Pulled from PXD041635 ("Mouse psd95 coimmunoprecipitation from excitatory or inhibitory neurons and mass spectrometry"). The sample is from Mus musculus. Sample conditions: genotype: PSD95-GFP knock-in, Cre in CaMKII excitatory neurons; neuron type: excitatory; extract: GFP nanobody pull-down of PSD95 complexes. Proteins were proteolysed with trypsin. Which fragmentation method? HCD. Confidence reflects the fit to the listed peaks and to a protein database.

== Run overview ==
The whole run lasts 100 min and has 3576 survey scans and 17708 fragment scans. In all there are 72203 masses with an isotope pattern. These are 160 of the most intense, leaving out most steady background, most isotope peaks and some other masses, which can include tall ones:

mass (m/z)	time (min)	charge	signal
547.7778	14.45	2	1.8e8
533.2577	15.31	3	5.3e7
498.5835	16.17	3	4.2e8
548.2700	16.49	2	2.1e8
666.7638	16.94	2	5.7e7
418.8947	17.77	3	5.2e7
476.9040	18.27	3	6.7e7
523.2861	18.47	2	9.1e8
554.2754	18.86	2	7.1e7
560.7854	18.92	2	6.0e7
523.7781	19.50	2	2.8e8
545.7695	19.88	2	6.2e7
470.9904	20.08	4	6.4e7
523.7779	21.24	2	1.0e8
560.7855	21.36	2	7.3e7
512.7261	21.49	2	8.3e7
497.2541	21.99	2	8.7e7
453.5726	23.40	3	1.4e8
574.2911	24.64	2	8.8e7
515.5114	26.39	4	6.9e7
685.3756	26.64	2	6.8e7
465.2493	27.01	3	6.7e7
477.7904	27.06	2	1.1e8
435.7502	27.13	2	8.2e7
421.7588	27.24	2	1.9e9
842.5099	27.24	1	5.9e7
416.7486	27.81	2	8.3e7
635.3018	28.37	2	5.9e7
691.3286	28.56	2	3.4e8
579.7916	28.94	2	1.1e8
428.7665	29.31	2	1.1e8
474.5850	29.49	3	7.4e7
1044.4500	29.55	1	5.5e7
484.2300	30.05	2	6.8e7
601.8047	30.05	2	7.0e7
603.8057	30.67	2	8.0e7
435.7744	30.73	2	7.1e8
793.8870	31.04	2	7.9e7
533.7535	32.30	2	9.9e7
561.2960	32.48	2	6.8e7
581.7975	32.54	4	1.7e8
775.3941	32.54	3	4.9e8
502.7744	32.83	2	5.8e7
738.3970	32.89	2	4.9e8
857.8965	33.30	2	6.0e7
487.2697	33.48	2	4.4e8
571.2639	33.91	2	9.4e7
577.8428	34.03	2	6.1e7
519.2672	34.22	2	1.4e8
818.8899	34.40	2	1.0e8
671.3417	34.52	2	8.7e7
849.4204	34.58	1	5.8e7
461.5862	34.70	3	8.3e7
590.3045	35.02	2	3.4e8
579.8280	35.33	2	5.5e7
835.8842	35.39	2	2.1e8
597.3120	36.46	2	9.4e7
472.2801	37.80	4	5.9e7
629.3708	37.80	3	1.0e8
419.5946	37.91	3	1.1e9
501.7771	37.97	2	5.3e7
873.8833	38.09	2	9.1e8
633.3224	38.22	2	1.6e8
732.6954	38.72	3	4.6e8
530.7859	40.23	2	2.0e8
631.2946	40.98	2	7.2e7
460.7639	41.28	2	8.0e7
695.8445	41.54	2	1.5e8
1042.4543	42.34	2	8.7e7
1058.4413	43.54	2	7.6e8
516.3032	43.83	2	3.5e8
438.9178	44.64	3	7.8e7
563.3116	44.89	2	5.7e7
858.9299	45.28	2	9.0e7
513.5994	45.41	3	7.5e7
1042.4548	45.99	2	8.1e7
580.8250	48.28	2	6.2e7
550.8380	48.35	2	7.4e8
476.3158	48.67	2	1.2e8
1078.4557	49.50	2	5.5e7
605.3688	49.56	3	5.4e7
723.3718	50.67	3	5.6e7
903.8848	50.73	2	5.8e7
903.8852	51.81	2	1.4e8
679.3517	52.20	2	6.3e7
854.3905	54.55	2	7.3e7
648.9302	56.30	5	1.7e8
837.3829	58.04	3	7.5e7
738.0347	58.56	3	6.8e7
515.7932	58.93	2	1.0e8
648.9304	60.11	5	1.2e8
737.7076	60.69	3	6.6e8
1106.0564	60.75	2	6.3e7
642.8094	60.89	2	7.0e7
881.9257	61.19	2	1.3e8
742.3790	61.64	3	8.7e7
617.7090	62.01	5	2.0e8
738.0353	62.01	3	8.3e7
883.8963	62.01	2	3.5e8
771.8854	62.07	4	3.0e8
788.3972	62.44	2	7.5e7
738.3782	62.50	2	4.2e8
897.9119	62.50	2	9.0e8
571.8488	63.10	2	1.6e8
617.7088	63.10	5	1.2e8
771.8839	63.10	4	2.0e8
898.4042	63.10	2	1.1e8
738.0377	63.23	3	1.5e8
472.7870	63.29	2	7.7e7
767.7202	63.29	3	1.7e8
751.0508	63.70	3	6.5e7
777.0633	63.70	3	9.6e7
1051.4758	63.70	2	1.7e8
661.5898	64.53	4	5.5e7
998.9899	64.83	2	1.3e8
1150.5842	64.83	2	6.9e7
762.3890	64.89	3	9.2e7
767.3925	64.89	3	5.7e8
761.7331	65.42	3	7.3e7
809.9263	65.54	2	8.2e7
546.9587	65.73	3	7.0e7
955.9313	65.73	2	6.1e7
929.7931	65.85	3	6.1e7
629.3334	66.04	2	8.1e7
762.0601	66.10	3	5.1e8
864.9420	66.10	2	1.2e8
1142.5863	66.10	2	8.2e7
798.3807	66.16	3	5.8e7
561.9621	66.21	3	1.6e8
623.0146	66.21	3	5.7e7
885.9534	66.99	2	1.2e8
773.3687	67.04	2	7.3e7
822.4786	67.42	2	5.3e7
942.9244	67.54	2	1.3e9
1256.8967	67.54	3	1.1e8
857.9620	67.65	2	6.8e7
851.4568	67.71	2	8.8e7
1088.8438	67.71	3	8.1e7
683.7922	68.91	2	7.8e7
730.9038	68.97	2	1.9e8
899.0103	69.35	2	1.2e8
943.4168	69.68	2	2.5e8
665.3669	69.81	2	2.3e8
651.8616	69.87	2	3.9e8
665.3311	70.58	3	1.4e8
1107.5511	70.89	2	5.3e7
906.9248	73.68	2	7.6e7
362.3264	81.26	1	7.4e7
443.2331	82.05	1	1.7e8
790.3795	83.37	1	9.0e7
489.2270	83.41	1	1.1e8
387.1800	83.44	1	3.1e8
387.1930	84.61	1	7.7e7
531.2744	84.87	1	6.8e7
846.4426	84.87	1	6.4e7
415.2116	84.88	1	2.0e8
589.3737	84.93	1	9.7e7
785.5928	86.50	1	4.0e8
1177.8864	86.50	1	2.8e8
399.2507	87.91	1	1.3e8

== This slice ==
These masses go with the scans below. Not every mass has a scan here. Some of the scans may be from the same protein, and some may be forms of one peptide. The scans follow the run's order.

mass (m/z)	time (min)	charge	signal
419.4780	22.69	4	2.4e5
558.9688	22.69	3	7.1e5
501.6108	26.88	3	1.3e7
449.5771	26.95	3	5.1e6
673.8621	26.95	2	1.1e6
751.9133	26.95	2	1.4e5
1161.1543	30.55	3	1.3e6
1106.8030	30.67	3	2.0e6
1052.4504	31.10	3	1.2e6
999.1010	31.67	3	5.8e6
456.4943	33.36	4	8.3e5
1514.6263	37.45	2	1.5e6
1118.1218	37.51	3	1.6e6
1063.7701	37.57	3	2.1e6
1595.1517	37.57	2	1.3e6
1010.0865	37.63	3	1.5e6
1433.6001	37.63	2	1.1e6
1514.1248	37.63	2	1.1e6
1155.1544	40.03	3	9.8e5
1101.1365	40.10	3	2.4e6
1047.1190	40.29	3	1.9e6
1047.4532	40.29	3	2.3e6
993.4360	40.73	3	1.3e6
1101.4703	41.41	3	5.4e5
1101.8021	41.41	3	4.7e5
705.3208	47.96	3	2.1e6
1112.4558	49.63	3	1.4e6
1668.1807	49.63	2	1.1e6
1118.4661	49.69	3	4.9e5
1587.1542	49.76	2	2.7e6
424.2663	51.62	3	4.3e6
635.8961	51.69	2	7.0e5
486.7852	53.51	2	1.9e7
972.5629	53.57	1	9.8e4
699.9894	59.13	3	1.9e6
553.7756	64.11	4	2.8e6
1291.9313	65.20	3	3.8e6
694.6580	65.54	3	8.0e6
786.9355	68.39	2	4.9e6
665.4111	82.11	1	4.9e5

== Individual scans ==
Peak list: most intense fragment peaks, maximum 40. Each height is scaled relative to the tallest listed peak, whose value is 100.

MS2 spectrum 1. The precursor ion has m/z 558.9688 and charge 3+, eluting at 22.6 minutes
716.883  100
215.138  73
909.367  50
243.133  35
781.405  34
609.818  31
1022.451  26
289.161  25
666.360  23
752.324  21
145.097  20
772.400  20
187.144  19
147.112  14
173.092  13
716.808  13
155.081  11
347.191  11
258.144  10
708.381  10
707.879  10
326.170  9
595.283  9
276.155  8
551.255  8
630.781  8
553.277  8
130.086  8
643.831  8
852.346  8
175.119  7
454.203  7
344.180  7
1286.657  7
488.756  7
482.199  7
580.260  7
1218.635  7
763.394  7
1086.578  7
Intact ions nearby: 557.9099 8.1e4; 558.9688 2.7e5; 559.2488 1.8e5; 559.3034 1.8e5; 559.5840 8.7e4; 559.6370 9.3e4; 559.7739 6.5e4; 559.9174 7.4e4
Assignments: y1 (147.112); y2 (276.155); y3 (347.191); y8^2 (488.756); y9^2 (553.277); y10 (1218.635); y10^2 (609.818); y11^2 (666.360); y12^2 (716.883); y13^2 (781.405); b2 (243.133); b3 (344.180); y1-NH3 (130.086); y2-H2O (258.144); y12-H2O^2 (707.879); y13-H2O^2 (772.400); b3-H2O (326.170); a2 (215.138); y12-H2O^2 13C (708.381)
Top candidate: LETLLEERESKAEK
Confidence: 99%
Could also be: none found

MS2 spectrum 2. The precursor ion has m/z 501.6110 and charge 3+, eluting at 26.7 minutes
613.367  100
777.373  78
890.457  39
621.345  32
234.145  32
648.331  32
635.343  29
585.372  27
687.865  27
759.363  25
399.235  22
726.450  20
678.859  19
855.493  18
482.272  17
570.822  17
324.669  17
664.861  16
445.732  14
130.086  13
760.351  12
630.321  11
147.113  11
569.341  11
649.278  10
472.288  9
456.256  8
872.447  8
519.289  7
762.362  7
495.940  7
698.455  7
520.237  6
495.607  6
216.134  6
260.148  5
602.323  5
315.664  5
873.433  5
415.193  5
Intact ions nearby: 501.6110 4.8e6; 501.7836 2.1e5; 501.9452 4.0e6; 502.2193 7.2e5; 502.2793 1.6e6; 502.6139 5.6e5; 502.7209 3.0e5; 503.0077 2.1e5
Assignments: y1 (147.113); y2 (234.145); y4 (519.289); y4^2 (260.148); y5 (648.331); y5^2 (324.669); y6 (777.373); y7 (890.457); y7^2 (445.732); b3 (399.235); b5 (613.367); b6 (726.450); b7 (855.493); b9^2 (570.822); b10^2 (635.343); b11^2 (678.859); y1-NH3 (130.086); y2-H2O (216.134); y5-H2O (630.321); y5-H2O^2 (315.664); y6-H2O (759.363); y6-NH3 (760.351); y7-H2O (872.447); y7-NH3 (873.433); y11-H2O^2 (664.861); b4-H2O (482.272); a5 (585.372); a6 (698.455); precursor-H2O^3 (495.607); precursor-NH3^3 (495.940); int EER (415.193)
Top candidate: RLETLLEERESK
Confidence: 99%
Could also be: none found

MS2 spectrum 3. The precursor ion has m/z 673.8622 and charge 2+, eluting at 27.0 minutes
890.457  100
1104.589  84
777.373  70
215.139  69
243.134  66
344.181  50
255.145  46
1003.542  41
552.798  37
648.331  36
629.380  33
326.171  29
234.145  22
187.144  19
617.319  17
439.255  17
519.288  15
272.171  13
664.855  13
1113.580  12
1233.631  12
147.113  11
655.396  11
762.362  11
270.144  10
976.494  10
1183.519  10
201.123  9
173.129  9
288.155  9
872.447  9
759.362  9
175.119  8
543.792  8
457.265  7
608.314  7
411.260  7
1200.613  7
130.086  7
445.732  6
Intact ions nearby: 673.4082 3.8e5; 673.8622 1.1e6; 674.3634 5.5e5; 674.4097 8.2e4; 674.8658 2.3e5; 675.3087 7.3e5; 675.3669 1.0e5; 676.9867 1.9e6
Relative to scan 2, the neutral mass is about 156.10 Da lighter. The peaks in common include scan 2's y1, y2, y4, y5, y6, y7 and y7^2. Shifted by that mass: scan 2's b3 to 243.134 (b2 here), b5 to 457.265 (b4 here).
Assignments: y1 (147.113); y2 (234.145); y4 (519.288); y5 (648.331); y6 (777.373); y7 (890.457); y7^2 (445.732); y8 (1003.542); y9 (1104.589); y9^2 (552.798); y10 (1233.631); y10^2 (617.319); b2 (243.134); b3 (344.181); b4 (457.265); b9 (1113.580); b10 (1200.613); y1-NH3 (130.086); y6-H2O (759.362); y7-H2O (872.447); y9-H2O^2 (543.792); y10-H2O^2 (608.314); b3-H2O (326.171); b4-H2O (439.255); a2 (215.139); precursor-H2O^2 (664.855)
Top candidate: LETLLEERESK
Confidence: 99%
Could also be: none found

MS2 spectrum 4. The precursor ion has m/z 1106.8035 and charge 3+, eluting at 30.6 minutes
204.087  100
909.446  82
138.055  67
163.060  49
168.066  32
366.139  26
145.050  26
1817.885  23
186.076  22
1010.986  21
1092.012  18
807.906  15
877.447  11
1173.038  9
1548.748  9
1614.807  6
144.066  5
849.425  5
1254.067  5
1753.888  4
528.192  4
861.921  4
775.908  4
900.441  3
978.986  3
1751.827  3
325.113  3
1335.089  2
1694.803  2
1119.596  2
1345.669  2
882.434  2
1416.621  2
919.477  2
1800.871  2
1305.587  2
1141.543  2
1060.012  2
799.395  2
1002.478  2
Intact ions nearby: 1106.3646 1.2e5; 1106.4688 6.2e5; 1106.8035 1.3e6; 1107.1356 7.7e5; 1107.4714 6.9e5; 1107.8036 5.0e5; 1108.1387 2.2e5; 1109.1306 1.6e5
Assignments: no ion series assigned
Top candidate: no confident match

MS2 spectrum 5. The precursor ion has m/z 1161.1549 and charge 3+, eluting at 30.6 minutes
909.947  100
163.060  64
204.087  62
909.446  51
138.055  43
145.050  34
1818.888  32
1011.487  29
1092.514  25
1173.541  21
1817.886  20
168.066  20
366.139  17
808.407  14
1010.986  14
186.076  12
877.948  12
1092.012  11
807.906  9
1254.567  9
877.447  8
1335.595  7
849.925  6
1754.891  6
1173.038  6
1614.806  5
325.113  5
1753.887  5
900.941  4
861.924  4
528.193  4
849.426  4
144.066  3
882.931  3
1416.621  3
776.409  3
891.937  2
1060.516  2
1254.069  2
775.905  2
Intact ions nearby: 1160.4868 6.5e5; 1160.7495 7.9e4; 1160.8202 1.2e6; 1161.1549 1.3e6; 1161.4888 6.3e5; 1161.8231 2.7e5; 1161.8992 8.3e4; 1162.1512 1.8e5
Assignments: no ion series assigned
Top candidate: unassigned

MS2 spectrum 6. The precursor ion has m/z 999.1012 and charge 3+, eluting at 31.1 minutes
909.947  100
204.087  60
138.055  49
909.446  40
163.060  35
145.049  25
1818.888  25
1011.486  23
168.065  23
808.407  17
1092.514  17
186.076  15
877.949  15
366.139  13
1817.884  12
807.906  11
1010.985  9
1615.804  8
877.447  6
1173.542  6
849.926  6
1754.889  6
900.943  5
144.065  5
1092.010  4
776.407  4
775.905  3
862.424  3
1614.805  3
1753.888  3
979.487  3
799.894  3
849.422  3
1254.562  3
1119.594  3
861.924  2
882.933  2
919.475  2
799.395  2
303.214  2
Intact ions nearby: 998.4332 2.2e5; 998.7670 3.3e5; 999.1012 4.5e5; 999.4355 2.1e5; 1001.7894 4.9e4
Assignments: y2 (303.214); y7 (919.475); y9 (1119.594); HexNAc fragment oxonium (138.055); HexNAc fragment oxonium (144.065); HexNAc-2H2O oxonium (168.065); HexNAc-H2O oxonium (186.076); HexNAc oxonium (204.087); HexHexNAc oxonium (366.139); Y0^2 (807.906); Y1^2 (909.446); Y2^2 (1010.985); Y3^2 (1092.010); Y0 (1614.805); Y1 (1817.884); Y0^2 13C (808.407); Y1^2 13C (909.947); Y2^2 13C (1011.486); Y3^2 13C (1092.514); Y0 13C (1615.804); Y1 13C (1818.888)
Top candidate: FAN(+1378.48)YSIM(+15.99)NLQNRK as its M+2 isotope
Confidence: 90%
Could also be: none found

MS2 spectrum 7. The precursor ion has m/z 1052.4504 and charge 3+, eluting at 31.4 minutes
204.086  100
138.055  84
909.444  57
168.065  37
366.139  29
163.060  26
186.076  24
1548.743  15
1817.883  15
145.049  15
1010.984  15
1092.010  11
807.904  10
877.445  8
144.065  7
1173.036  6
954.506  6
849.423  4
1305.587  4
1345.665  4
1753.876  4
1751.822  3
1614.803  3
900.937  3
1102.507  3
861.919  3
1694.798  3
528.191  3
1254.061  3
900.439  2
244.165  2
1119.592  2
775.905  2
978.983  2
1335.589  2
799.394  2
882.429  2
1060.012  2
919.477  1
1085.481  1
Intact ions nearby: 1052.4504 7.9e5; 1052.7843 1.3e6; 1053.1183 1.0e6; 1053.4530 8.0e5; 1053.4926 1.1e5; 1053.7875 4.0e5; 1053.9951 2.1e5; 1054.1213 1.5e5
Assignments: no ion series assigned
Top candidate: unidentified

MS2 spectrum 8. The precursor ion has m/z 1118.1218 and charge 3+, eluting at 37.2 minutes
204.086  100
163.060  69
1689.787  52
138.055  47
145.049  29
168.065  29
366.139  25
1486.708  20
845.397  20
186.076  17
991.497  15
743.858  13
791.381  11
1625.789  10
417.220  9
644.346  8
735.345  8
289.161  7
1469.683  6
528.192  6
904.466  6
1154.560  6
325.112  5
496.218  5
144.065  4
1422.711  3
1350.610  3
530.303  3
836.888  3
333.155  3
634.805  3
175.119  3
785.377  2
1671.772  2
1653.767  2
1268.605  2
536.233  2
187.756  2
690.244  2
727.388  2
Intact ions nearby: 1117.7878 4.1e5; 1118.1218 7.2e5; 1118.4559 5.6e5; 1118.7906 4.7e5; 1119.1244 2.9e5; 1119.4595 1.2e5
Assignments: y1 (175.119); y2 (289.161); y3 (417.220); y4 (530.303); y5 (644.346); y6 (791.381); y7 (904.466); y8 (991.497); y9 (1154.560); y10 (1268.605); y10^2 (634.805); b3 (333.155); b4 (496.218); y6-CH4SO (727.388); HexNAc fragment oxonium (138.055); HexNAc fragment oxonium (144.065); HexNAc-2H2O oxonium (168.065); HexNAc-H2O oxonium (186.076); HexNAc oxonium (204.086); HexHexNAc oxonium (366.139); Hex2HexNAc oxonium (528.192); Y0^2 (743.858); Y1^2 (845.397); Y0 (1486.708); Y1 (1689.787)
Top candidate: FAN(+1864.63)YSIM(+15.99)NLQNR as its M+1 isotope
Confidence: 90%
Could also be: none found

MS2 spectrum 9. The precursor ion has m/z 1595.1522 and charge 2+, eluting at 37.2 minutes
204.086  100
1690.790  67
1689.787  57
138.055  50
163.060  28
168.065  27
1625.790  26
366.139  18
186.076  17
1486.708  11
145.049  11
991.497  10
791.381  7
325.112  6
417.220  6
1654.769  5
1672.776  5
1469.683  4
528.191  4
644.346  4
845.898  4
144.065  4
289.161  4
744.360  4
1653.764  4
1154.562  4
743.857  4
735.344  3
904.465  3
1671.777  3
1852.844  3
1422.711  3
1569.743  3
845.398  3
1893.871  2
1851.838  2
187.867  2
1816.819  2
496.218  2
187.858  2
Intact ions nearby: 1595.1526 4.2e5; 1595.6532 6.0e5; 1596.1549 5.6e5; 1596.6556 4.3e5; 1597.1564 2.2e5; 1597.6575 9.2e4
Assignments: y2 (289.161); y3 (417.220); y5 (644.346); y6 (791.381); y7 (904.465); y8 (991.497); y9 (1154.562); b4 (496.218); HexNAc fragment oxonium (138.055); HexNAc fragment oxonium (144.065); HexNAc-2H2O oxonium (168.065); HexNAc-H2O oxonium (186.076); HexNAc oxonium (204.086); HexHexNAc oxonium (366.139); Hex2HexNAc oxonium (528.191); Y0^2 (743.857); Y1^2 (845.398); Y0 (1486.708); Y1 (1689.787); Y0^2 13C (744.360); Y1^2 13C (845.898); Y1 13C (1690.790)
Top candidate: FAN(+1702.58)YSIM(+15.99)NLQNR
Confidence: 90%
Could also be: none found

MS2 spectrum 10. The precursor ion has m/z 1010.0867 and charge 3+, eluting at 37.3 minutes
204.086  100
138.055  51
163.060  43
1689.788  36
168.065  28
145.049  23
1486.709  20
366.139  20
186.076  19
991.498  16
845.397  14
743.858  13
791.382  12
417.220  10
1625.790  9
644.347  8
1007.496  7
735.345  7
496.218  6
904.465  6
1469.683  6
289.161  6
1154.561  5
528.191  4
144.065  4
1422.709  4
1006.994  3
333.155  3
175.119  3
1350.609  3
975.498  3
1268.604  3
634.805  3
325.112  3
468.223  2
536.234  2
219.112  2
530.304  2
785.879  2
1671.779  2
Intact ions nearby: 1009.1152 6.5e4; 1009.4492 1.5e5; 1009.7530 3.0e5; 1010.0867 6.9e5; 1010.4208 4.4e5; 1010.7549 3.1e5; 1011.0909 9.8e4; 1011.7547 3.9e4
Assignments: y1 (175.119); y2 (289.161); y3 (417.220); y4 (530.304); y5 (644.347); y6 (791.382); y7 (904.465); y8 (991.498); y9 (1154.561); y10 (1268.604); y10^2 (634.805); b2 (219.112); b3 (333.155); b4 (496.218); a4 (468.223); HexNAc fragment oxonium (138.055); HexNAc fragment oxonium (144.065); HexNAc-2H2O oxonium (168.065); HexNAc-H2O oxonium (186.076); HexNAc oxonium (204.086); HexHexNAc oxonium (366.139); Hex2HexNAc oxonium (528.191); Y0^2 (743.858); Y1^2 (845.397); Y0 (1486.709); Y1 (1689.788)
Top candidate: FAN(+1540.53)YSIM(+15.99)NLQNR as its M+1 isotope
Confidence: 90%
Could also be: none found

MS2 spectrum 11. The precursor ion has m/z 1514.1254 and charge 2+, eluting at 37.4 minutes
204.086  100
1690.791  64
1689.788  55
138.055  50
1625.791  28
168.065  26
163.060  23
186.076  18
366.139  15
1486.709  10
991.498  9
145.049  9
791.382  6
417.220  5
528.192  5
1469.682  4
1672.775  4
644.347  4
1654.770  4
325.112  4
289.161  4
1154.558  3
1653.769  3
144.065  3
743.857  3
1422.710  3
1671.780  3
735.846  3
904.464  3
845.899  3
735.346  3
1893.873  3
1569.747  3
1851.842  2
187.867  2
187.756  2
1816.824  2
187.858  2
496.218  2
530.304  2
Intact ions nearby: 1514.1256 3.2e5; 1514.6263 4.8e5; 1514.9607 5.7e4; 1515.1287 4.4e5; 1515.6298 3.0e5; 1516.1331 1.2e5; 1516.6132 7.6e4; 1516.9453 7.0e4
Assignments: y2 (289.161); y3 (417.220); y4 (530.304); y5 (644.347); y6 (791.382); y7 (904.464); y8 (991.498); y9 (1154.558); b4 (496.218); HexNAc fragment oxonium (138.055); HexNAc fragment oxonium (144.065); HexNAc-2H2O oxonium (168.065); HexNAc-H2O oxonium (186.076); HexNAc oxonium (204.086); HexHexNAc oxonium (366.139); Hex2HexNAc oxonium (528.192); Y0^2 (743.857); Y0 (1486.709); Y1 (1689.788); Y1 13C (1690.791)
Top candidate: FAN(+1540.53)YSIM(+15.99)NLQNR
Confidence: 90%
Could also be: none found

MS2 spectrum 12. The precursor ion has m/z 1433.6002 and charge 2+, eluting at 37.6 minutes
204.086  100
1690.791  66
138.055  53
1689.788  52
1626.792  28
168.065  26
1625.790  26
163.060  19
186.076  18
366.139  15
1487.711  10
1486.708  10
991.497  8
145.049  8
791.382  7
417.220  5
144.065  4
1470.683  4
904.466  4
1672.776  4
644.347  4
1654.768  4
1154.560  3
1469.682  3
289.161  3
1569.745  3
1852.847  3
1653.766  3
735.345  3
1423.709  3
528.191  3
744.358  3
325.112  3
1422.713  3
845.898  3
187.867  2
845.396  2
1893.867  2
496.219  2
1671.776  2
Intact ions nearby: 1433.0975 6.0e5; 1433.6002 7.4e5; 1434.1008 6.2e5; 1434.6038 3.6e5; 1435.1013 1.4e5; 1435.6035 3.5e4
Assignments: y2 (289.161); y3 (417.220); y5 (644.347); y6 (791.382); y7 (904.466); y8 (991.497); y9 (1154.560); b4 (496.219); HexNAc fragment oxonium (138.055); HexNAc fragment oxonium (144.065); HexNAc-2H2O oxonium (168.065); HexNAc-H2O oxonium (186.076); HexNAc oxonium (204.086); HexHexNAc oxonium (366.139); Hex2HexNAc oxonium (528.191); Y1^2 (845.396); Y0 (1486.708); Y1 (1689.788); Y1^2 13C (845.898); Y0 13C (1487.711); Y1 13C (1690.791)
Top candidate: FAN(+1378.48)YSIM(+15.99)NLQNR as its M+1 isotope
Confidence: 90%
Could also be: none found

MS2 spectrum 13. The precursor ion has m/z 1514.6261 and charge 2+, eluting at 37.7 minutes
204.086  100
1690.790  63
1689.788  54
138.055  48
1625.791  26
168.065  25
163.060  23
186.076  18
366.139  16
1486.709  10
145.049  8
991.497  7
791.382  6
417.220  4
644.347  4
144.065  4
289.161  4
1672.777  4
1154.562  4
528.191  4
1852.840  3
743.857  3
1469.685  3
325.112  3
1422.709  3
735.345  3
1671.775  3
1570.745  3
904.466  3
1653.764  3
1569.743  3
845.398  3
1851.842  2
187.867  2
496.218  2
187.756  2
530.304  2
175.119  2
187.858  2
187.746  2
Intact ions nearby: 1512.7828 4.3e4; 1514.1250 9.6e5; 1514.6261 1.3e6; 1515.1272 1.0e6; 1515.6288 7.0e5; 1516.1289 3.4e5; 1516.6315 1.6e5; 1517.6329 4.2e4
Assignments: y1 (175.119); y2 (289.161); y3 (417.220); y4 (530.304); y5 (644.347); y6 (791.382); y7 (904.466); y8 (991.497); y9 (1154.562); b4 (496.218); HexNAc fragment oxonium (138.055); HexNAc fragment oxonium (144.065); HexNAc-2H2O oxonium (168.065); HexNAc-H2O oxonium (186.076); HexNAc oxonium (204.086); HexHexNAc oxonium (366.139); Hex2HexNAc oxonium (528.191); Y0^2 (743.857); Y1^2 (845.398); Y0 (1486.709); Y1 (1689.788); Y1 13C (1690.790)
Top candidate: FAN(+1540.53)YSIM(+15.99)NLQNR as its M+1 isotope
Confidence: 90%
Could also be: none found

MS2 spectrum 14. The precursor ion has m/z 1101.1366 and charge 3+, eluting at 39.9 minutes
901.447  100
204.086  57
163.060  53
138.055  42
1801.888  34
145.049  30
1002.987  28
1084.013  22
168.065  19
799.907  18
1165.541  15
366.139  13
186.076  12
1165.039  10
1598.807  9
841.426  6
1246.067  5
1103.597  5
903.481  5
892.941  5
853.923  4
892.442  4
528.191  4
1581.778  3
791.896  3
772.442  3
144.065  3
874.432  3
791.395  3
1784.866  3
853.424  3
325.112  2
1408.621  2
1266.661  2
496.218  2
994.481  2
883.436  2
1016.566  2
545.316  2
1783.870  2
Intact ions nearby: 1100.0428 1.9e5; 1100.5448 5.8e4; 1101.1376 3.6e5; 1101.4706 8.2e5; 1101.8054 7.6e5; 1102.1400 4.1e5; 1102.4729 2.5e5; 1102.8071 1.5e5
Assignments: y4 (545.316); y6 (772.442); y7 (903.481); y8 (1016.566); y9 (1103.597); y10 (1266.661); b4 (496.218); b10-NH3 (1165.541); HexNAc fragment oxonium (138.055); HexNAc fragment oxonium (144.065); HexNAc-2H2O oxonium (168.065); HexNAc-H2O oxonium (186.076); HexNAc oxonium (204.086); HexHexNAc oxonium (366.139); Hex2HexNAc oxonium (528.191); Y0^2 (799.907); Y1^2 (901.447); Y2^2 (1002.987); Y3^2 (1084.013); Y4^2 (1165.039); Y5^2 (1246.067); Y0 (1598.807); Y1 (1801.888)
Top candidate: FAN(+1702.58)YSIMNLQNRK
Confidence: 90%
Could also be: none found

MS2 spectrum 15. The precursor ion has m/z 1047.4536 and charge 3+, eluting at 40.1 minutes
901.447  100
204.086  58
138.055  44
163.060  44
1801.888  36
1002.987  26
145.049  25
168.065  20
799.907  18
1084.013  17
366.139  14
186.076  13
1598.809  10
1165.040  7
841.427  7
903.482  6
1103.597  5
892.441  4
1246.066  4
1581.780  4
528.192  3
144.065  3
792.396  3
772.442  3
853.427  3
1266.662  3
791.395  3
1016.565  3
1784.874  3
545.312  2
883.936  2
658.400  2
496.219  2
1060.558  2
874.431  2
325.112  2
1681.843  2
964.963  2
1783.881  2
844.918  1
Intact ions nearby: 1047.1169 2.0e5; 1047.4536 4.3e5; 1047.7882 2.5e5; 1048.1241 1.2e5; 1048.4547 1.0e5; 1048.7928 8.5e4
Assignments: y4 (545.312); y5 (658.400); y6 (772.442); y7 (903.482); y8 (1016.565); y9 (1103.597); y10 (1266.662); b4 (496.219); HexNAc fragment oxonium (138.055); HexNAc fragment oxonium (144.065); HexNAc-2H2O oxonium (168.065); HexNAc-H2O oxonium (186.076); HexNAc oxonium (204.086); HexHexNAc oxonium (366.139); Hex2HexNAc oxonium (528.192); Y0^2 (799.907); Y1^2 (901.447); Y2^2 (1002.987); Y3^2 (1084.013); Y4^2 (1165.040); Y5^2 (1246.066); Y0 (1598.809); Y1 (1801.888)
Top candidate: FAN(+1540.53)YSIMNLQNRK as its M+1 isotope
Confidence: 90%
Could also be: none found

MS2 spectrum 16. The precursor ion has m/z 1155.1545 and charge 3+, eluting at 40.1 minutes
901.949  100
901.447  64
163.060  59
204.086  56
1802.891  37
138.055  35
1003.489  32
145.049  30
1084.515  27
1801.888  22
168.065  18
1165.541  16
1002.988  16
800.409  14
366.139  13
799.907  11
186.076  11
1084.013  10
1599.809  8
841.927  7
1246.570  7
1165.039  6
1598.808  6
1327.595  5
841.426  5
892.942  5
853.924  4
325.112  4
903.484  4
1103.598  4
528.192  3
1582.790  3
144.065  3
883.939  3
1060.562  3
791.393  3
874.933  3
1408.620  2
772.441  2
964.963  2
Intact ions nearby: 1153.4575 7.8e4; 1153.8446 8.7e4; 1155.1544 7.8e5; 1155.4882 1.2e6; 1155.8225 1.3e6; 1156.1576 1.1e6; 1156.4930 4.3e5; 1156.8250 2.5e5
Assignments: y6 (772.441); y7 (903.484); y9 (1103.598); b10-NH3 (1165.541); HexNAc fragment oxonium (138.055); HexNAc fragment oxonium (144.065); HexNAc-2H2O oxonium (168.065); HexNAc-H2O oxonium (186.076); HexNAc oxonium (204.086); HexHexNAc oxonium (366.139); Hex2HexNAc oxonium (528.192); Y0^2 (799.907); Y1^2 (901.447); Y2^2 (1002.988); Y3^2 (1084.013); Y4^2 (1165.039); Y0 (1598.808); Y1 (1801.888); Y0^2 13C (800.409); Y1^2 13C (901.949); Y2^2 13C (1003.489); Y0 13C (1599.809); Y1 13C (1802.891)
Top candidate: FAN(+1864.63)YSIMNLQNRK
Confidence: 90%
Could also be: none found

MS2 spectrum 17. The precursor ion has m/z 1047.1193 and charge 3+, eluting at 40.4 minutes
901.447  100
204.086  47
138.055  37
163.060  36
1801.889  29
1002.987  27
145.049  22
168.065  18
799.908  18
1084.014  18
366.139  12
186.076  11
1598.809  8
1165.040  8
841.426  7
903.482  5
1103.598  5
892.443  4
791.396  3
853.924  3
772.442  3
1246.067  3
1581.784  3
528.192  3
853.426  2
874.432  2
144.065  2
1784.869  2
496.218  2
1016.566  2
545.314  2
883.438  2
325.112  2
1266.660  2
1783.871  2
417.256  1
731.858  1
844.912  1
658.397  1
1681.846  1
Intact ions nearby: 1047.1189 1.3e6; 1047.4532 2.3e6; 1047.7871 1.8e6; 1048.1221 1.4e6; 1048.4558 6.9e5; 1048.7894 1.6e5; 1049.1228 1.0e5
Assignments: y3 (417.256); y4 (545.314); y5 (658.397); y6 (772.442); y7 (903.482); y8 (1016.566); y9 (1103.598); y10 (1266.660); b4 (496.218); HexNAc fragment oxonium (138.055); HexNAc fragment oxonium (144.065); HexNAc-2H2O oxonium (168.065); HexNAc-H2O oxonium (186.076); HexNAc oxonium (204.086); HexHexNAc oxonium (366.139); Hex2HexNAc oxonium (528.192); Y0^2 (799.908); Y1^2 (901.447); Y2^2 (1002.987); Y3^2 (1084.014); Y4^2 (1165.040); Y5^2 (1246.067); Y0 (1598.809); Y1 (1801.889)
Top candidate: FAN(+1540.53)YSIMNLQNRK
Confidence: 90%
Could also be: none found

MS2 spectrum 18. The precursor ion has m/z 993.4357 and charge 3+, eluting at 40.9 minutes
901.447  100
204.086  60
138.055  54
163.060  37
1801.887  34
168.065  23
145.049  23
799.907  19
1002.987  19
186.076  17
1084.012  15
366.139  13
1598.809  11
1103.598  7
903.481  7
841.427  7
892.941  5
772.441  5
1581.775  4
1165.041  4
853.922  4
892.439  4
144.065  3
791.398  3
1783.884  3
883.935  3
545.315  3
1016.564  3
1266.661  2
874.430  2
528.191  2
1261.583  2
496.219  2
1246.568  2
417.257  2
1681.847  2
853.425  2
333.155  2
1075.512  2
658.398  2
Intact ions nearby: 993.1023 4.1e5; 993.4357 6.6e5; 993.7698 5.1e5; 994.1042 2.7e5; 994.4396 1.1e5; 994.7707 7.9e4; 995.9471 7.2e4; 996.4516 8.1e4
Assignments: y3 (417.257); y4 (545.315); y5 (658.398); y6 (772.441); y7 (903.481); y8 (1016.564); y9 (1103.598); y10 (1266.661); b3 (333.155); b4 (496.219); HexNAc fragment oxonium (138.055); HexNAc fragment oxonium (144.065); HexNAc-2H2O oxonium (168.065); HexNAc-H2O oxonium (186.076); HexNAc oxonium (204.086); HexHexNAc oxonium (366.139); Hex2HexNAc oxonium (528.191); Y0^2 (799.907); Y1^2 (901.447); Y2^2 (1002.987); Y3^2 (1084.012); Y4^2 (1165.041); Y0 (1598.809); Y1 (1801.887)
Top candidate: FAN(+1378.48)YSIMNLQNRK as its M+1 isotope
Confidence: 90%
Could also be: none found

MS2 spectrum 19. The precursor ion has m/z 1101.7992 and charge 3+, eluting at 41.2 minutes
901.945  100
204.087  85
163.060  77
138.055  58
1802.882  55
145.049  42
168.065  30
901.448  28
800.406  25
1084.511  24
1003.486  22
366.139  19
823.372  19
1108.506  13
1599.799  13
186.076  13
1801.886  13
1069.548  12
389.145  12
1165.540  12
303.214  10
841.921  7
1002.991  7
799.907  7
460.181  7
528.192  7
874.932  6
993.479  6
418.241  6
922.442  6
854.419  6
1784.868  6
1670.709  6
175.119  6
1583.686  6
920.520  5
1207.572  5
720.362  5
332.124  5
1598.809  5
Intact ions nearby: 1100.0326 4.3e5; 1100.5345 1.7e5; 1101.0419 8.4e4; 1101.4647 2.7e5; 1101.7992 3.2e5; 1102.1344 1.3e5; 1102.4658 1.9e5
Assignments: no ion series assigned
Top candidate: no peptide assigned

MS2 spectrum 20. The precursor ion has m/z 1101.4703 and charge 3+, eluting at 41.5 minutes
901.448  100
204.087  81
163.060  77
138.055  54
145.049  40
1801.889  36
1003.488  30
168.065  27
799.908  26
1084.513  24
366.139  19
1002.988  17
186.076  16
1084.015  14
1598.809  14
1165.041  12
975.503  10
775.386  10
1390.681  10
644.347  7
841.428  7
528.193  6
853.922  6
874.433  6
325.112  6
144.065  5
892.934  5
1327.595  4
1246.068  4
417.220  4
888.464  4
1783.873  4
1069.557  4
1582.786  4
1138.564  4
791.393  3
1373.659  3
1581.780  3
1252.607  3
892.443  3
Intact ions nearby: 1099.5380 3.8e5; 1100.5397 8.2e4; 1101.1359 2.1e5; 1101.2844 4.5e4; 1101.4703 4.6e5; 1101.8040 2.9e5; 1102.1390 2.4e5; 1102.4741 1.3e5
Assignments: y3 (417.220); y5 (644.347); y6 (775.386); y7 (888.464); y8 (975.503); y9 (1138.564); y10 (1252.607); HexNAc fragment oxonium (138.055); HexNAc fragment oxonium (144.065); HexNAc-2H2O oxonium (168.065); HexNAc-H2O oxonium (186.076); HexNAc oxonium (204.087); HexHexNAc oxonium (366.139); Hex2HexNAc oxonium (528.193); Y0^2 (799.908); Y1^2 (901.448); Y2^2 (1002.988); Y3^2 (1084.015); Y4^2 (1165.041); Y5^2 (1246.068); Y0 (1598.809); Y1 (1801.889); Y2^2 13C (1003.488); Y3^2 13C (1084.513)
Top candidate: KFAN(+1702.58)YSIMNLQNR as its M+1 isotope
Confidence: 90%
Could also be: none found

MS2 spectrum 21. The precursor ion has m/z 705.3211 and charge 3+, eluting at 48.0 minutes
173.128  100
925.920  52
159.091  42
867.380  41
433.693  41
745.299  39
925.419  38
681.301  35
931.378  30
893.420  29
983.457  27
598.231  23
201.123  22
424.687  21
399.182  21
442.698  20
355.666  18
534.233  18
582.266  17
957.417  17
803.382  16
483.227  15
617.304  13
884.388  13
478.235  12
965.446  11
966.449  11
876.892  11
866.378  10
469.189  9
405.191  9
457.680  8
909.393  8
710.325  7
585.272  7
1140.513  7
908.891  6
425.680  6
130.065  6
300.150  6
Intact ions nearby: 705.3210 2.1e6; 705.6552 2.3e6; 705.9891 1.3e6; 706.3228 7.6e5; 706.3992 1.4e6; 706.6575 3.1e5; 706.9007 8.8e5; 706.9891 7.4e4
Assignments: y3 (469.189); y4 (598.231); y5 (745.299); y6 (931.378); y14^2 (908.891); y15^2 (957.417); b2 (201.123); y3-CH4SO (405.191); y4-CH4SO (534.233); y5-CH4SO (681.301); y6-CH4SO (867.380); y6-NH3^2 (457.680); y7-CH4SO (966.449); y9-CH4SO (1140.513); y14-CH4SO^2 (876.892); y15-CH4SO^2 (925.419); b8-NH3 (893.420); a2 (173.128); int PPYSH (582.266); int PPYSHQ (710.325); Imm-W (159.091); y14^2 13C (909.393); y15-CH4SO^2 13C (925.920)
Top candidate: TVPPYSHQSSVWFEM(+15.99)M(+15.99)R
Confidence: 90%
Could also be: none found

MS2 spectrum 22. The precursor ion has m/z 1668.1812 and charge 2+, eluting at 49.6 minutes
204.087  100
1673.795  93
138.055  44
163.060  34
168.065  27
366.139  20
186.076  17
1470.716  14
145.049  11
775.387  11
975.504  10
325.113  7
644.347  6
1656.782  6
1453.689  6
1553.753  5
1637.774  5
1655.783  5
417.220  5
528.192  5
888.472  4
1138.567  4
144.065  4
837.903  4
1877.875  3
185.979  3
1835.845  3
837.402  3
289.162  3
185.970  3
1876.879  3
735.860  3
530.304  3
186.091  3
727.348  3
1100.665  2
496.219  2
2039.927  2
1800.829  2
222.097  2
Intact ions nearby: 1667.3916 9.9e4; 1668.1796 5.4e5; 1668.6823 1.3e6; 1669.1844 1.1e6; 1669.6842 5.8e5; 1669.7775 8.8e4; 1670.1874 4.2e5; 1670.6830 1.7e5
Assignments: y2 (289.162); y3 (417.220); y4 (530.304); y5 (644.347); y6 (775.387); y7 (888.472); y8 (975.504); y9 (1138.567); b4 (496.219); HexNAc fragment oxonium (138.055); HexNAc fragment oxonium (144.065); HexNAc-2H2O oxonium (168.065); HexNAc-H2O oxonium (186.076); HexNAc oxonium (204.087); HexHexNAc oxonium (366.139); Hex2HexNAc oxonium (528.192); Y0^2 (735.860); Y1^2 (837.402); Y0 (1470.716); Y1 (1673.795); Y2 (1876.879); Y1^2 13C (837.903); Y2 13C (1877.875)
Top candidate: FAN(+1864.63)YSIMNLQNR
Confidence: 90%
Could also be: none found

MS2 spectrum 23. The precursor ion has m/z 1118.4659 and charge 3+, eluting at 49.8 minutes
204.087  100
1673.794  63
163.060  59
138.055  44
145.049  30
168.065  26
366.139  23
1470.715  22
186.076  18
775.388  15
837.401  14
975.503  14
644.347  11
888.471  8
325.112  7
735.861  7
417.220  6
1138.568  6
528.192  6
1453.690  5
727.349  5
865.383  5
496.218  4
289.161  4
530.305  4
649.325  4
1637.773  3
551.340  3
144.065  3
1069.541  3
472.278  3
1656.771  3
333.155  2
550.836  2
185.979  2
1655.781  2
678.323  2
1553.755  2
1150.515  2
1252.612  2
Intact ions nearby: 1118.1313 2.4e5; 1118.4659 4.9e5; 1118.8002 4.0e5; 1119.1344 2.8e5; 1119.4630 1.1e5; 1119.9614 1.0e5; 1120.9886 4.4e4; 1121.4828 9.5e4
Assignments: y2 (289.161); y3 (417.220); y4 (530.305); y5 (644.347); y6 (775.388); y7 (888.471); y8 (975.503); y9 (1138.568); y10 (1252.612); b3 (333.155); b4 (496.218); b6-H2O (678.323); HexNAc fragment oxonium (138.055); HexNAc fragment oxonium (144.065); HexNAc-2H2O oxonium (168.065); HexNAc-H2O oxonium (186.076); HexNAc oxonium (204.087); HexHexNAc oxonium (366.139); Hex2HexNAc oxonium (528.192); Y0^2 (735.861); Y1^2 (837.401); Y0 (1470.715); Y1 (1673.794)
Top candidate: FANYSIMNLQNR plus an N-glycan near 1882 Da; its composition is open, taking the precursor as the M+1 isotope peak
Confidence: 90%
Could also be: none found

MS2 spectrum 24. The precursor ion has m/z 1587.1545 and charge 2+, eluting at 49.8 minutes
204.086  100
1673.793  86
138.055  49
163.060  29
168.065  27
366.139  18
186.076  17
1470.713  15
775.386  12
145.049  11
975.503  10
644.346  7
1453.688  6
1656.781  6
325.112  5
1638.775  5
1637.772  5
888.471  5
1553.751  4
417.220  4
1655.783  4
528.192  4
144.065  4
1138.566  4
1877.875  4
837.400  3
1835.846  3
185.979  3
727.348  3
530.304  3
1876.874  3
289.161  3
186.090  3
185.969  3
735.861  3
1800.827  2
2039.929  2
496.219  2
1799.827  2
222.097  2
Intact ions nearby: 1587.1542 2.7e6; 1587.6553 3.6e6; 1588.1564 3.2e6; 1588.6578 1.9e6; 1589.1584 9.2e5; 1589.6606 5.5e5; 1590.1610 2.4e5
Assignments: y2 (289.161); y3 (417.220); y4 (530.304); y5 (644.346); y6 (775.386); y7 (888.471); y8 (975.503); y9 (1138.566); b4 (496.219); HexNAc fragment oxonium (138.055); HexNAc fragment oxonium (144.065); HexNAc-2H2O oxonium (168.065); HexNAc-H2O oxonium (186.076); HexNAc oxonium (204.086); HexHexNAc oxonium (366.139); Hex2HexNAc oxonium (528.192); Y0^2 (735.861); Y1^2 (837.400); Y0 (1470.713); Y1 (1673.793); Y2 (1876.874); Y2 13C (1877.875)
Top candidate: FAN(+1702.58)YSIMNLQNR
Confidence: 90%
Could also be: none found

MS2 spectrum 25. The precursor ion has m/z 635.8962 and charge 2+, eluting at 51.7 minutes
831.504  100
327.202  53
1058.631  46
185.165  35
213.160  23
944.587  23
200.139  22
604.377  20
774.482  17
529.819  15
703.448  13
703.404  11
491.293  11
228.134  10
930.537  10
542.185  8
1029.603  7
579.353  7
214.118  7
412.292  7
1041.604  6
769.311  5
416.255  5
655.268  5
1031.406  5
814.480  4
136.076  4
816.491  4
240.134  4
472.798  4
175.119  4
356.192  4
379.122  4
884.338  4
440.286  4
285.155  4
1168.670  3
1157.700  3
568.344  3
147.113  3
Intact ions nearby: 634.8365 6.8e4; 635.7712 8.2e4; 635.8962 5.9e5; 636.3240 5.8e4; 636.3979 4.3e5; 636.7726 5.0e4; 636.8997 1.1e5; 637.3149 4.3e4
Assignments: y1 (147.113); y4 (491.293); y5 (604.377); y6 (703.448); y7 (774.482); y8 (831.504); y8^2 (416.255); y9 (944.587); y9^2 (472.798); y10 (1058.631); y10^2 (529.819); y11 (1157.700); y11^2 (579.353); b2 (213.160); b3 (327.202); b4 (440.286); b6 (568.344); y8-NH3 (814.480); y10-NH3 (1041.604); a2 (185.165); a4 (412.292); int NI-CO (200.139); int VN (214.118); int NI (228.134); int NIG (285.155); int NIGA (356.192)
Top candidate: IVNIGAVLSTRK
Confidence: 99%
Could also be: none found

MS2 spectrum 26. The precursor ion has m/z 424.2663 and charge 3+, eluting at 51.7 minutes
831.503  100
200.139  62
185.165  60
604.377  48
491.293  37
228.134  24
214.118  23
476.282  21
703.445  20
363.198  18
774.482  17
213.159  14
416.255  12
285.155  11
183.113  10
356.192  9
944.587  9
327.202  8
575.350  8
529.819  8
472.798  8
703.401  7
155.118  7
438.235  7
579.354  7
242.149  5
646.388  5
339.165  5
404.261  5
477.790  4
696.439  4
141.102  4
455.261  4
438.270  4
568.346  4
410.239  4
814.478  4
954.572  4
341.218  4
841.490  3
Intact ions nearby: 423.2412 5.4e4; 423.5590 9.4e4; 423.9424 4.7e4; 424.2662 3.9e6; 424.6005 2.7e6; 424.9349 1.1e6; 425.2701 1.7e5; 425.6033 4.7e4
The same neutral mass as scan 25, in a different charge state and at about the same time. The peaks in common include scan 25's y6, y7, y8, y8^2, y9, y9^2, y10^2 and y11^2.
Assignments: y3 (404.261); y4 (491.293); y5 (604.377); y6 (703.445); y7 (774.482); y8 (831.503); y8^2 (416.255); y9 (944.587); y9^2 (472.798); y10^2 (529.819); y11^2 (579.354); b2 (213.159); b3 (327.202); b6 (568.346); y8-NH3 (814.478); a2 (185.165); int NI-CO (200.139); int VN (214.118); int NI (228.134); int IGA (242.149); int NIG (285.155); int IGAV (341.218); int NIGA (356.192)
Top candidate: IVNIGAVLSTRK
Confidence: 99%
Could also be: none found

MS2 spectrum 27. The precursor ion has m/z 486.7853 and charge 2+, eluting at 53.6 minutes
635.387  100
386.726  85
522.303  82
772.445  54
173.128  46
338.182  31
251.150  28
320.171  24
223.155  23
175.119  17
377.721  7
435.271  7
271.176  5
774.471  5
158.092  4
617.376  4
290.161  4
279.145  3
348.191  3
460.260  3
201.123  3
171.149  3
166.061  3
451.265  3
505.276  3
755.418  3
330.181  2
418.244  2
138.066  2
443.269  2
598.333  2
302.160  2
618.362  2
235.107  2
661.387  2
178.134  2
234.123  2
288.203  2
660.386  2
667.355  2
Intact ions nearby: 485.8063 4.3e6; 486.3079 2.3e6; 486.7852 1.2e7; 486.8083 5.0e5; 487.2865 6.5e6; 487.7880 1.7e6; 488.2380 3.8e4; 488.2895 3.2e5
Assignments: y1 (175.119); y2 (288.203); y3 (435.271); y4 (522.303); y5 (635.387); y6 (772.445); y6^2 (386.726); y7^2 (443.269); b2 (201.123); b3 (338.182); b4 (451.265); y1-NH3 (158.092); y2-NH3 (271.176); y3-NH3 (418.244); y4-NH3 (505.276); y5-H2O (617.376); y5-NH3 (618.362); y6-NH3 (755.418); y6-H2O^2 (377.721); b3-H2O (320.171); b6-H2O (667.355); a2 (173.128); int IH-CO (223.155); int SF (235.107); int IH (251.150); int LSF-H2O (330.181); int LSF (348.191)
Top candidate: SIHLSFLR
Confidence: 99%
Could also be: none found

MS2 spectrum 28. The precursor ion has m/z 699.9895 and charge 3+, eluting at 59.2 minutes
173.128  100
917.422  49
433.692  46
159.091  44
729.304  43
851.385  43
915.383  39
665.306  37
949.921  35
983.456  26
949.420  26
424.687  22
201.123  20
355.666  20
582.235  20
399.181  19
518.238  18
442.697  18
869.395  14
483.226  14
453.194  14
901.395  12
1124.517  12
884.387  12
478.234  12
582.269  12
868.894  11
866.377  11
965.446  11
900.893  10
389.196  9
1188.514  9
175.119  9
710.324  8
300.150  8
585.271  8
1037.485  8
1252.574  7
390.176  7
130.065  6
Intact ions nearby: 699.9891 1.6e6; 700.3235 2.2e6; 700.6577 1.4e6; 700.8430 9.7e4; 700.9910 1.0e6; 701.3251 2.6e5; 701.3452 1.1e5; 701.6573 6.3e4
Relative to scan 21, this peptide measures about 15.99 Da lighter. Recurring here: scan 21's b2. Moved by the same mass, divided by the ion's charge: scan 21's y3 to 453.194, y4 to 582.235, y5 to 729.304, y6 to 915.383, y14^2 to 900.893.
Assignments: y1 (175.119); y3 (453.194); y4 (582.235); y5 (729.304); y6 (915.383); y9 (1188.514); y14^2 (900.893); y15^2 (949.420); b2 (201.123); y3-CH4SO (389.196); y4-CH4SO (518.238); y5-CH4SO (665.306); y6-CH4SO (851.385); y8-CH4SO (1037.485); y9-CH4SO (1124.517); y10-CH4SO (1252.574); y14-CH4SO^2 (868.894); y15-CH4SO^2 (917.422); a2 (173.128); int PPYSH (582.269); int PPYSHQ (710.324); Imm-W (159.091); y14-CH4SO^2 13C (869.395); y14^2 13C (901.395); y15^2 13C (949.921)
Top candidate: TVPPYSHQSSVWFEMM(+15.99)R
Confidence: 55%
Could also be: TVPPYSHQSSVWFEM(+15.99)MR (prob. 45%)

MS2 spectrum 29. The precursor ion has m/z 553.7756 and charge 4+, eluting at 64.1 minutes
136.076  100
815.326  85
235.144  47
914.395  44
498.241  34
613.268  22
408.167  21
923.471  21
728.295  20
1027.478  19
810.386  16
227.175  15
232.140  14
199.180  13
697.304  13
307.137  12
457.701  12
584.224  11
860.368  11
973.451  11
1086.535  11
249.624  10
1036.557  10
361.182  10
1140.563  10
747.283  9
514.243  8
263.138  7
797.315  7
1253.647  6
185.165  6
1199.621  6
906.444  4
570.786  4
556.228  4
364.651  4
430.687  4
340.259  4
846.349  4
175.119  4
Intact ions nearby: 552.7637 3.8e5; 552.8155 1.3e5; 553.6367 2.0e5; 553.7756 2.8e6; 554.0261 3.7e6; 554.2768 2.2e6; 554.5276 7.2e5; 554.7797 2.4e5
Assignments: y1 (175.119); y2 (232.140); y3 (361.182); y4 (498.241); y4^2 (249.624); y5 (613.268); y5^2 (307.137); y6 (728.295); y6^2 (364.651); y7 (815.326); y7^2 (408.167); y8 (914.395); y8^2 (457.701); y9 (1027.478); y9^2 (514.243); y10 (1140.563); y10^2 (570.786); y11 (1253.647); b2 (263.138); b6 (846.349); y7-H2O (797.315); a2 (235.144); int II-CO (199.180); int II (227.175); int IIL (340.259); int NW(+31.99)NH (584.224); Imm-Y (136.076)
Top candidate: VYNW(+31.99)NHIILLVSDDHEGR
Confidence: 85%
Could also be: none found

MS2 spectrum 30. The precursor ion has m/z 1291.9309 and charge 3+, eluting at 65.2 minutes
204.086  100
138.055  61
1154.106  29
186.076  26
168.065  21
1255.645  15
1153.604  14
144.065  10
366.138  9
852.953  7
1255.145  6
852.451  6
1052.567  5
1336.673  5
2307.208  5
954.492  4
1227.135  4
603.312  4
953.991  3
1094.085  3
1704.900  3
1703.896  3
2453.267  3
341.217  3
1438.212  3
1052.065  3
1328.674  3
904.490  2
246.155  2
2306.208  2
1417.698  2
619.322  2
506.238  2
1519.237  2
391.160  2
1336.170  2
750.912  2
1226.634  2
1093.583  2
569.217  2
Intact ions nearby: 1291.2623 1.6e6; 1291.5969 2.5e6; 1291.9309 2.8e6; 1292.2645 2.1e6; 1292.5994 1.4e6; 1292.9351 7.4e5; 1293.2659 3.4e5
Assignments: y2 (246.155); y4 (506.238); y5 (619.322); y8 (904.490); y14^2 (750.912); b3 (341.217); b5 (603.312); HexNAc fragment oxonium (138.055); HexNAc fragment oxonium (144.065); HexNAc-2H2O oxonium (168.065); HexNAc-H2O oxonium (186.076); HexNAc oxonium (204.086); HexHexNAc oxonium (366.138); Y0^2 (1052.065); Y1^2 (1153.604); Y1+Fuc^2 (1226.634); Y2^2 (1255.145); Y3^2 (1336.170); Y1 (2306.208); int QFD (391.160); Y0^2 13C (1052.567); Y1^2 13C (1154.106); Y1+Fuc^2 13C (1227.135); Y2^2 13C (1255.645); Y3^2 13C (1336.673); Y1 13C (2307.208)
Top candidate: VLQFDPGTKN(+1768.64)VTALLMEAR as its M+2 isotope
Confidence: 90%
Could also be: none found

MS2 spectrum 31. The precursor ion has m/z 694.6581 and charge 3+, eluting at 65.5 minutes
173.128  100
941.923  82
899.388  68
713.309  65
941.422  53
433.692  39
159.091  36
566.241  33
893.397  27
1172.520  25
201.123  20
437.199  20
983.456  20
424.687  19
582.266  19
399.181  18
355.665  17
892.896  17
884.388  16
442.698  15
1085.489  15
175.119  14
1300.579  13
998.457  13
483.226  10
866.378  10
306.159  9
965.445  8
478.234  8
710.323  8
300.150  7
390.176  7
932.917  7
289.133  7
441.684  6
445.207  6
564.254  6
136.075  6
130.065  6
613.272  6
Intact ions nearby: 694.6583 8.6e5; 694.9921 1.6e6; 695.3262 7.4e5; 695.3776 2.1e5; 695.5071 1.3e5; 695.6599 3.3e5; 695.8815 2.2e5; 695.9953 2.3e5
Compared with scan 21, this peptide measures about 31.99 Da lighter. Recurring here: scan 21's b2. Moved by the same mass, divided by the ion's charge: that scan's y3 to 437.199, y4 to 566.241, y5 to 713.309, y6 to 899.388, y14^2 to 892.896.
Assignments: y1 (175.119); y2 (306.159); y3 (437.199); y4 (566.241); y5 (713.309); y6 (899.388); y7 (998.457); y8 (1085.489); y9 (1172.520); y10 (1300.579); y14^2 (892.896); y15^2 (941.422); b2 (201.123); y2-NH3 (289.133); y6-NH3^2 (441.684); y11-H2O^2 (710.323); y14-NH3^2 (884.388); y15-NH3^2 (932.917); a2 (173.128); int PPYS (445.207); int PPYSH (582.266); int PYSHQ (613.272); Imm-Y (136.075); Imm-W (159.091); y14^2 13C (893.397); y15^2 13C (941.923)
Top candidate: TVPPYSHQSSVWFEMMR
Confidence: 99%
Could also be: none found

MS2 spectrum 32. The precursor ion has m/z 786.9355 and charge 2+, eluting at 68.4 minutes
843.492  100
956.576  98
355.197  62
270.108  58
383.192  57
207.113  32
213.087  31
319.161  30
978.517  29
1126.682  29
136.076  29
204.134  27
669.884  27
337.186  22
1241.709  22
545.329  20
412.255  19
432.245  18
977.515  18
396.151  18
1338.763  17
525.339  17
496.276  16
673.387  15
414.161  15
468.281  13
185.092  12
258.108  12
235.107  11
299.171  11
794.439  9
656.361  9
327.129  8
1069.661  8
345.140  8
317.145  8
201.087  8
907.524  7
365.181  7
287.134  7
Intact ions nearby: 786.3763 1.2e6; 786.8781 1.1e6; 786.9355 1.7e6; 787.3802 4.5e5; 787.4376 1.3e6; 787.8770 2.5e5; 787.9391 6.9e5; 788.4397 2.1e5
Assignments: y2 (204.134); y3 (319.161); y4 (432.245); y5 (545.329); y6 (673.387); y8 (843.492); y9 (956.576); y10 (1069.661); y11 (1126.682); y12 (1241.709); y13 (1338.763); y13^2 (669.884); b2 (235.107); y6-NH3 (656.361); a2 (207.113); int PD-CO (185.092); int PD (213.087); int PDG (270.108); int GLQ (299.171); int PDGI (383.192); int IGLQ (412.255); int PDGII (496.276); Imm-Y (136.076)
Top candidate: YAPDGIIGLQLIN(+0.98)GK
Confidence: 99%
Could also be: none found

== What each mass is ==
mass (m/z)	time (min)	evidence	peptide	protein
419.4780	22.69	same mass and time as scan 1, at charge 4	LETLLEERESKAEK	Grin1
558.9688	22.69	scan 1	LETLLEERESKAEK	Grin1
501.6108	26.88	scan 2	RLETLLEERESK	Grin1
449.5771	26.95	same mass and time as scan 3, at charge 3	LETLLEERESK	Grin1
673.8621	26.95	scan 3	LETLLEERESK	Grin1
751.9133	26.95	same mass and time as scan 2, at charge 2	RLETLLEERESK	Grin1
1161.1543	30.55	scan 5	no label	-
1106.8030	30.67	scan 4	no label	-
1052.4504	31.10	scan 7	no label	-
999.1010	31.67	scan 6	FAN(+1378.48)YSIM(+15.99)NLQNRK as its M+2 isotope	Grin1
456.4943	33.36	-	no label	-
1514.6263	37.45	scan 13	FAN(+1540.53)YSIM(+15.99)NLQNR as its M+1 isotope	Grin1
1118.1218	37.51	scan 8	FAN(+1864.63)YSIM(+15.99)NLQNR as its M+1 isotope	Grin1
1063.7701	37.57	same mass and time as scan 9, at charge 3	FAN(+1702.58)YSIM(+15.99)NLQNR	Grin1
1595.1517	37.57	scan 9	FAN(+1702.58)YSIM(+15.99)NLQNR	Grin1
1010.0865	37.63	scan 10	FAN(+1540.53)YSIM(+15.99)NLQNR as its M+1 isotope	Grin1
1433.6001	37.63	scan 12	FAN(+1378.48)YSIM(+15.99)NLQNR as its M+1 isotope	Grin1
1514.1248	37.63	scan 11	FAN(+1540.53)YSIM(+15.99)NLQNR	Grin1
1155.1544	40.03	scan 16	FAN(+1864.63)YSIMNLQNRK	Grin1
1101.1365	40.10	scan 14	FAN(+1702.58)YSIMNLQNRK	Grin1
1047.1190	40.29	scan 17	FAN(+1540.53)YSIMNLQNRK	Grin1
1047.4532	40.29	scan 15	FAN(+1540.53)YSIMNLQNRK as its M+1 isotope	Grin1
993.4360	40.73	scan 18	FAN(+1378.48)YSIMNLQNRK as its M+1 isotope	Grin1
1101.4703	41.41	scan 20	KFAN(+1702.58)YSIMNLQNR as its M+1 isotope	Grin1
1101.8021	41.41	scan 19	no label	-
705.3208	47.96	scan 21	TVPPYSHQSSVWFEM(+15.99)M(+15.99)R	Grin1
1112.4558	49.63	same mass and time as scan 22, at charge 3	FAN(+1864.63)YSIMNLQNR	Grin1
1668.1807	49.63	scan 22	FAN(+1864.63)YSIMNLQNR	Grin1
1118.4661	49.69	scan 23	FANYSIMNLQNR plus an N-glycan near 1882 Da; its composition is open, taking the precursor as the M+1 isotope peak	Grin1
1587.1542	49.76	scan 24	FAN(+1702.58)YSIMNLQNR	Grin1
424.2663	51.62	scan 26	IVNIGAVLSTRK	Grin1
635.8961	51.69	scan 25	IVNIGAVLSTRK	Grin1
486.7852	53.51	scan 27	SIHLSFLR	Grin1
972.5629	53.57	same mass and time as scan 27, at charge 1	SIHLSFLR	Grin1
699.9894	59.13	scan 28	TVPPYSHQSSVWFEMM(+15.99)R (site uncertain)	Grin1
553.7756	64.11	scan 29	VYNW(+31.99)NHIILLVSDDHEGR	Grin1
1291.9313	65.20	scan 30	VLQFDPGTKN(+1768.64)VTALLMEAR as its M+2 isotope	Grin1
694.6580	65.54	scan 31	TVPPYSHQSSVWFEMMR	Grin1
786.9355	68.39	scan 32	YAPDGIIGLQLIN(+0.98)GK	Grin1
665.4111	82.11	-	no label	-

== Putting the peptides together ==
- Scans 1, 2, 3, 6, 8, 9, 10, 11, 12, 13, 14, 15, 16, 17, 18, 20, 21, 22, 23, 24, 25, 26, 27, 28, 29, 30, 31 and 32: 12 peptides of Glutamate receptor ionotropic, NMDA 1 (Grin1, P35438). These scans cover residues 26-37, 132-174, 179-212, 261-275 and 347-360 of its 938 residues.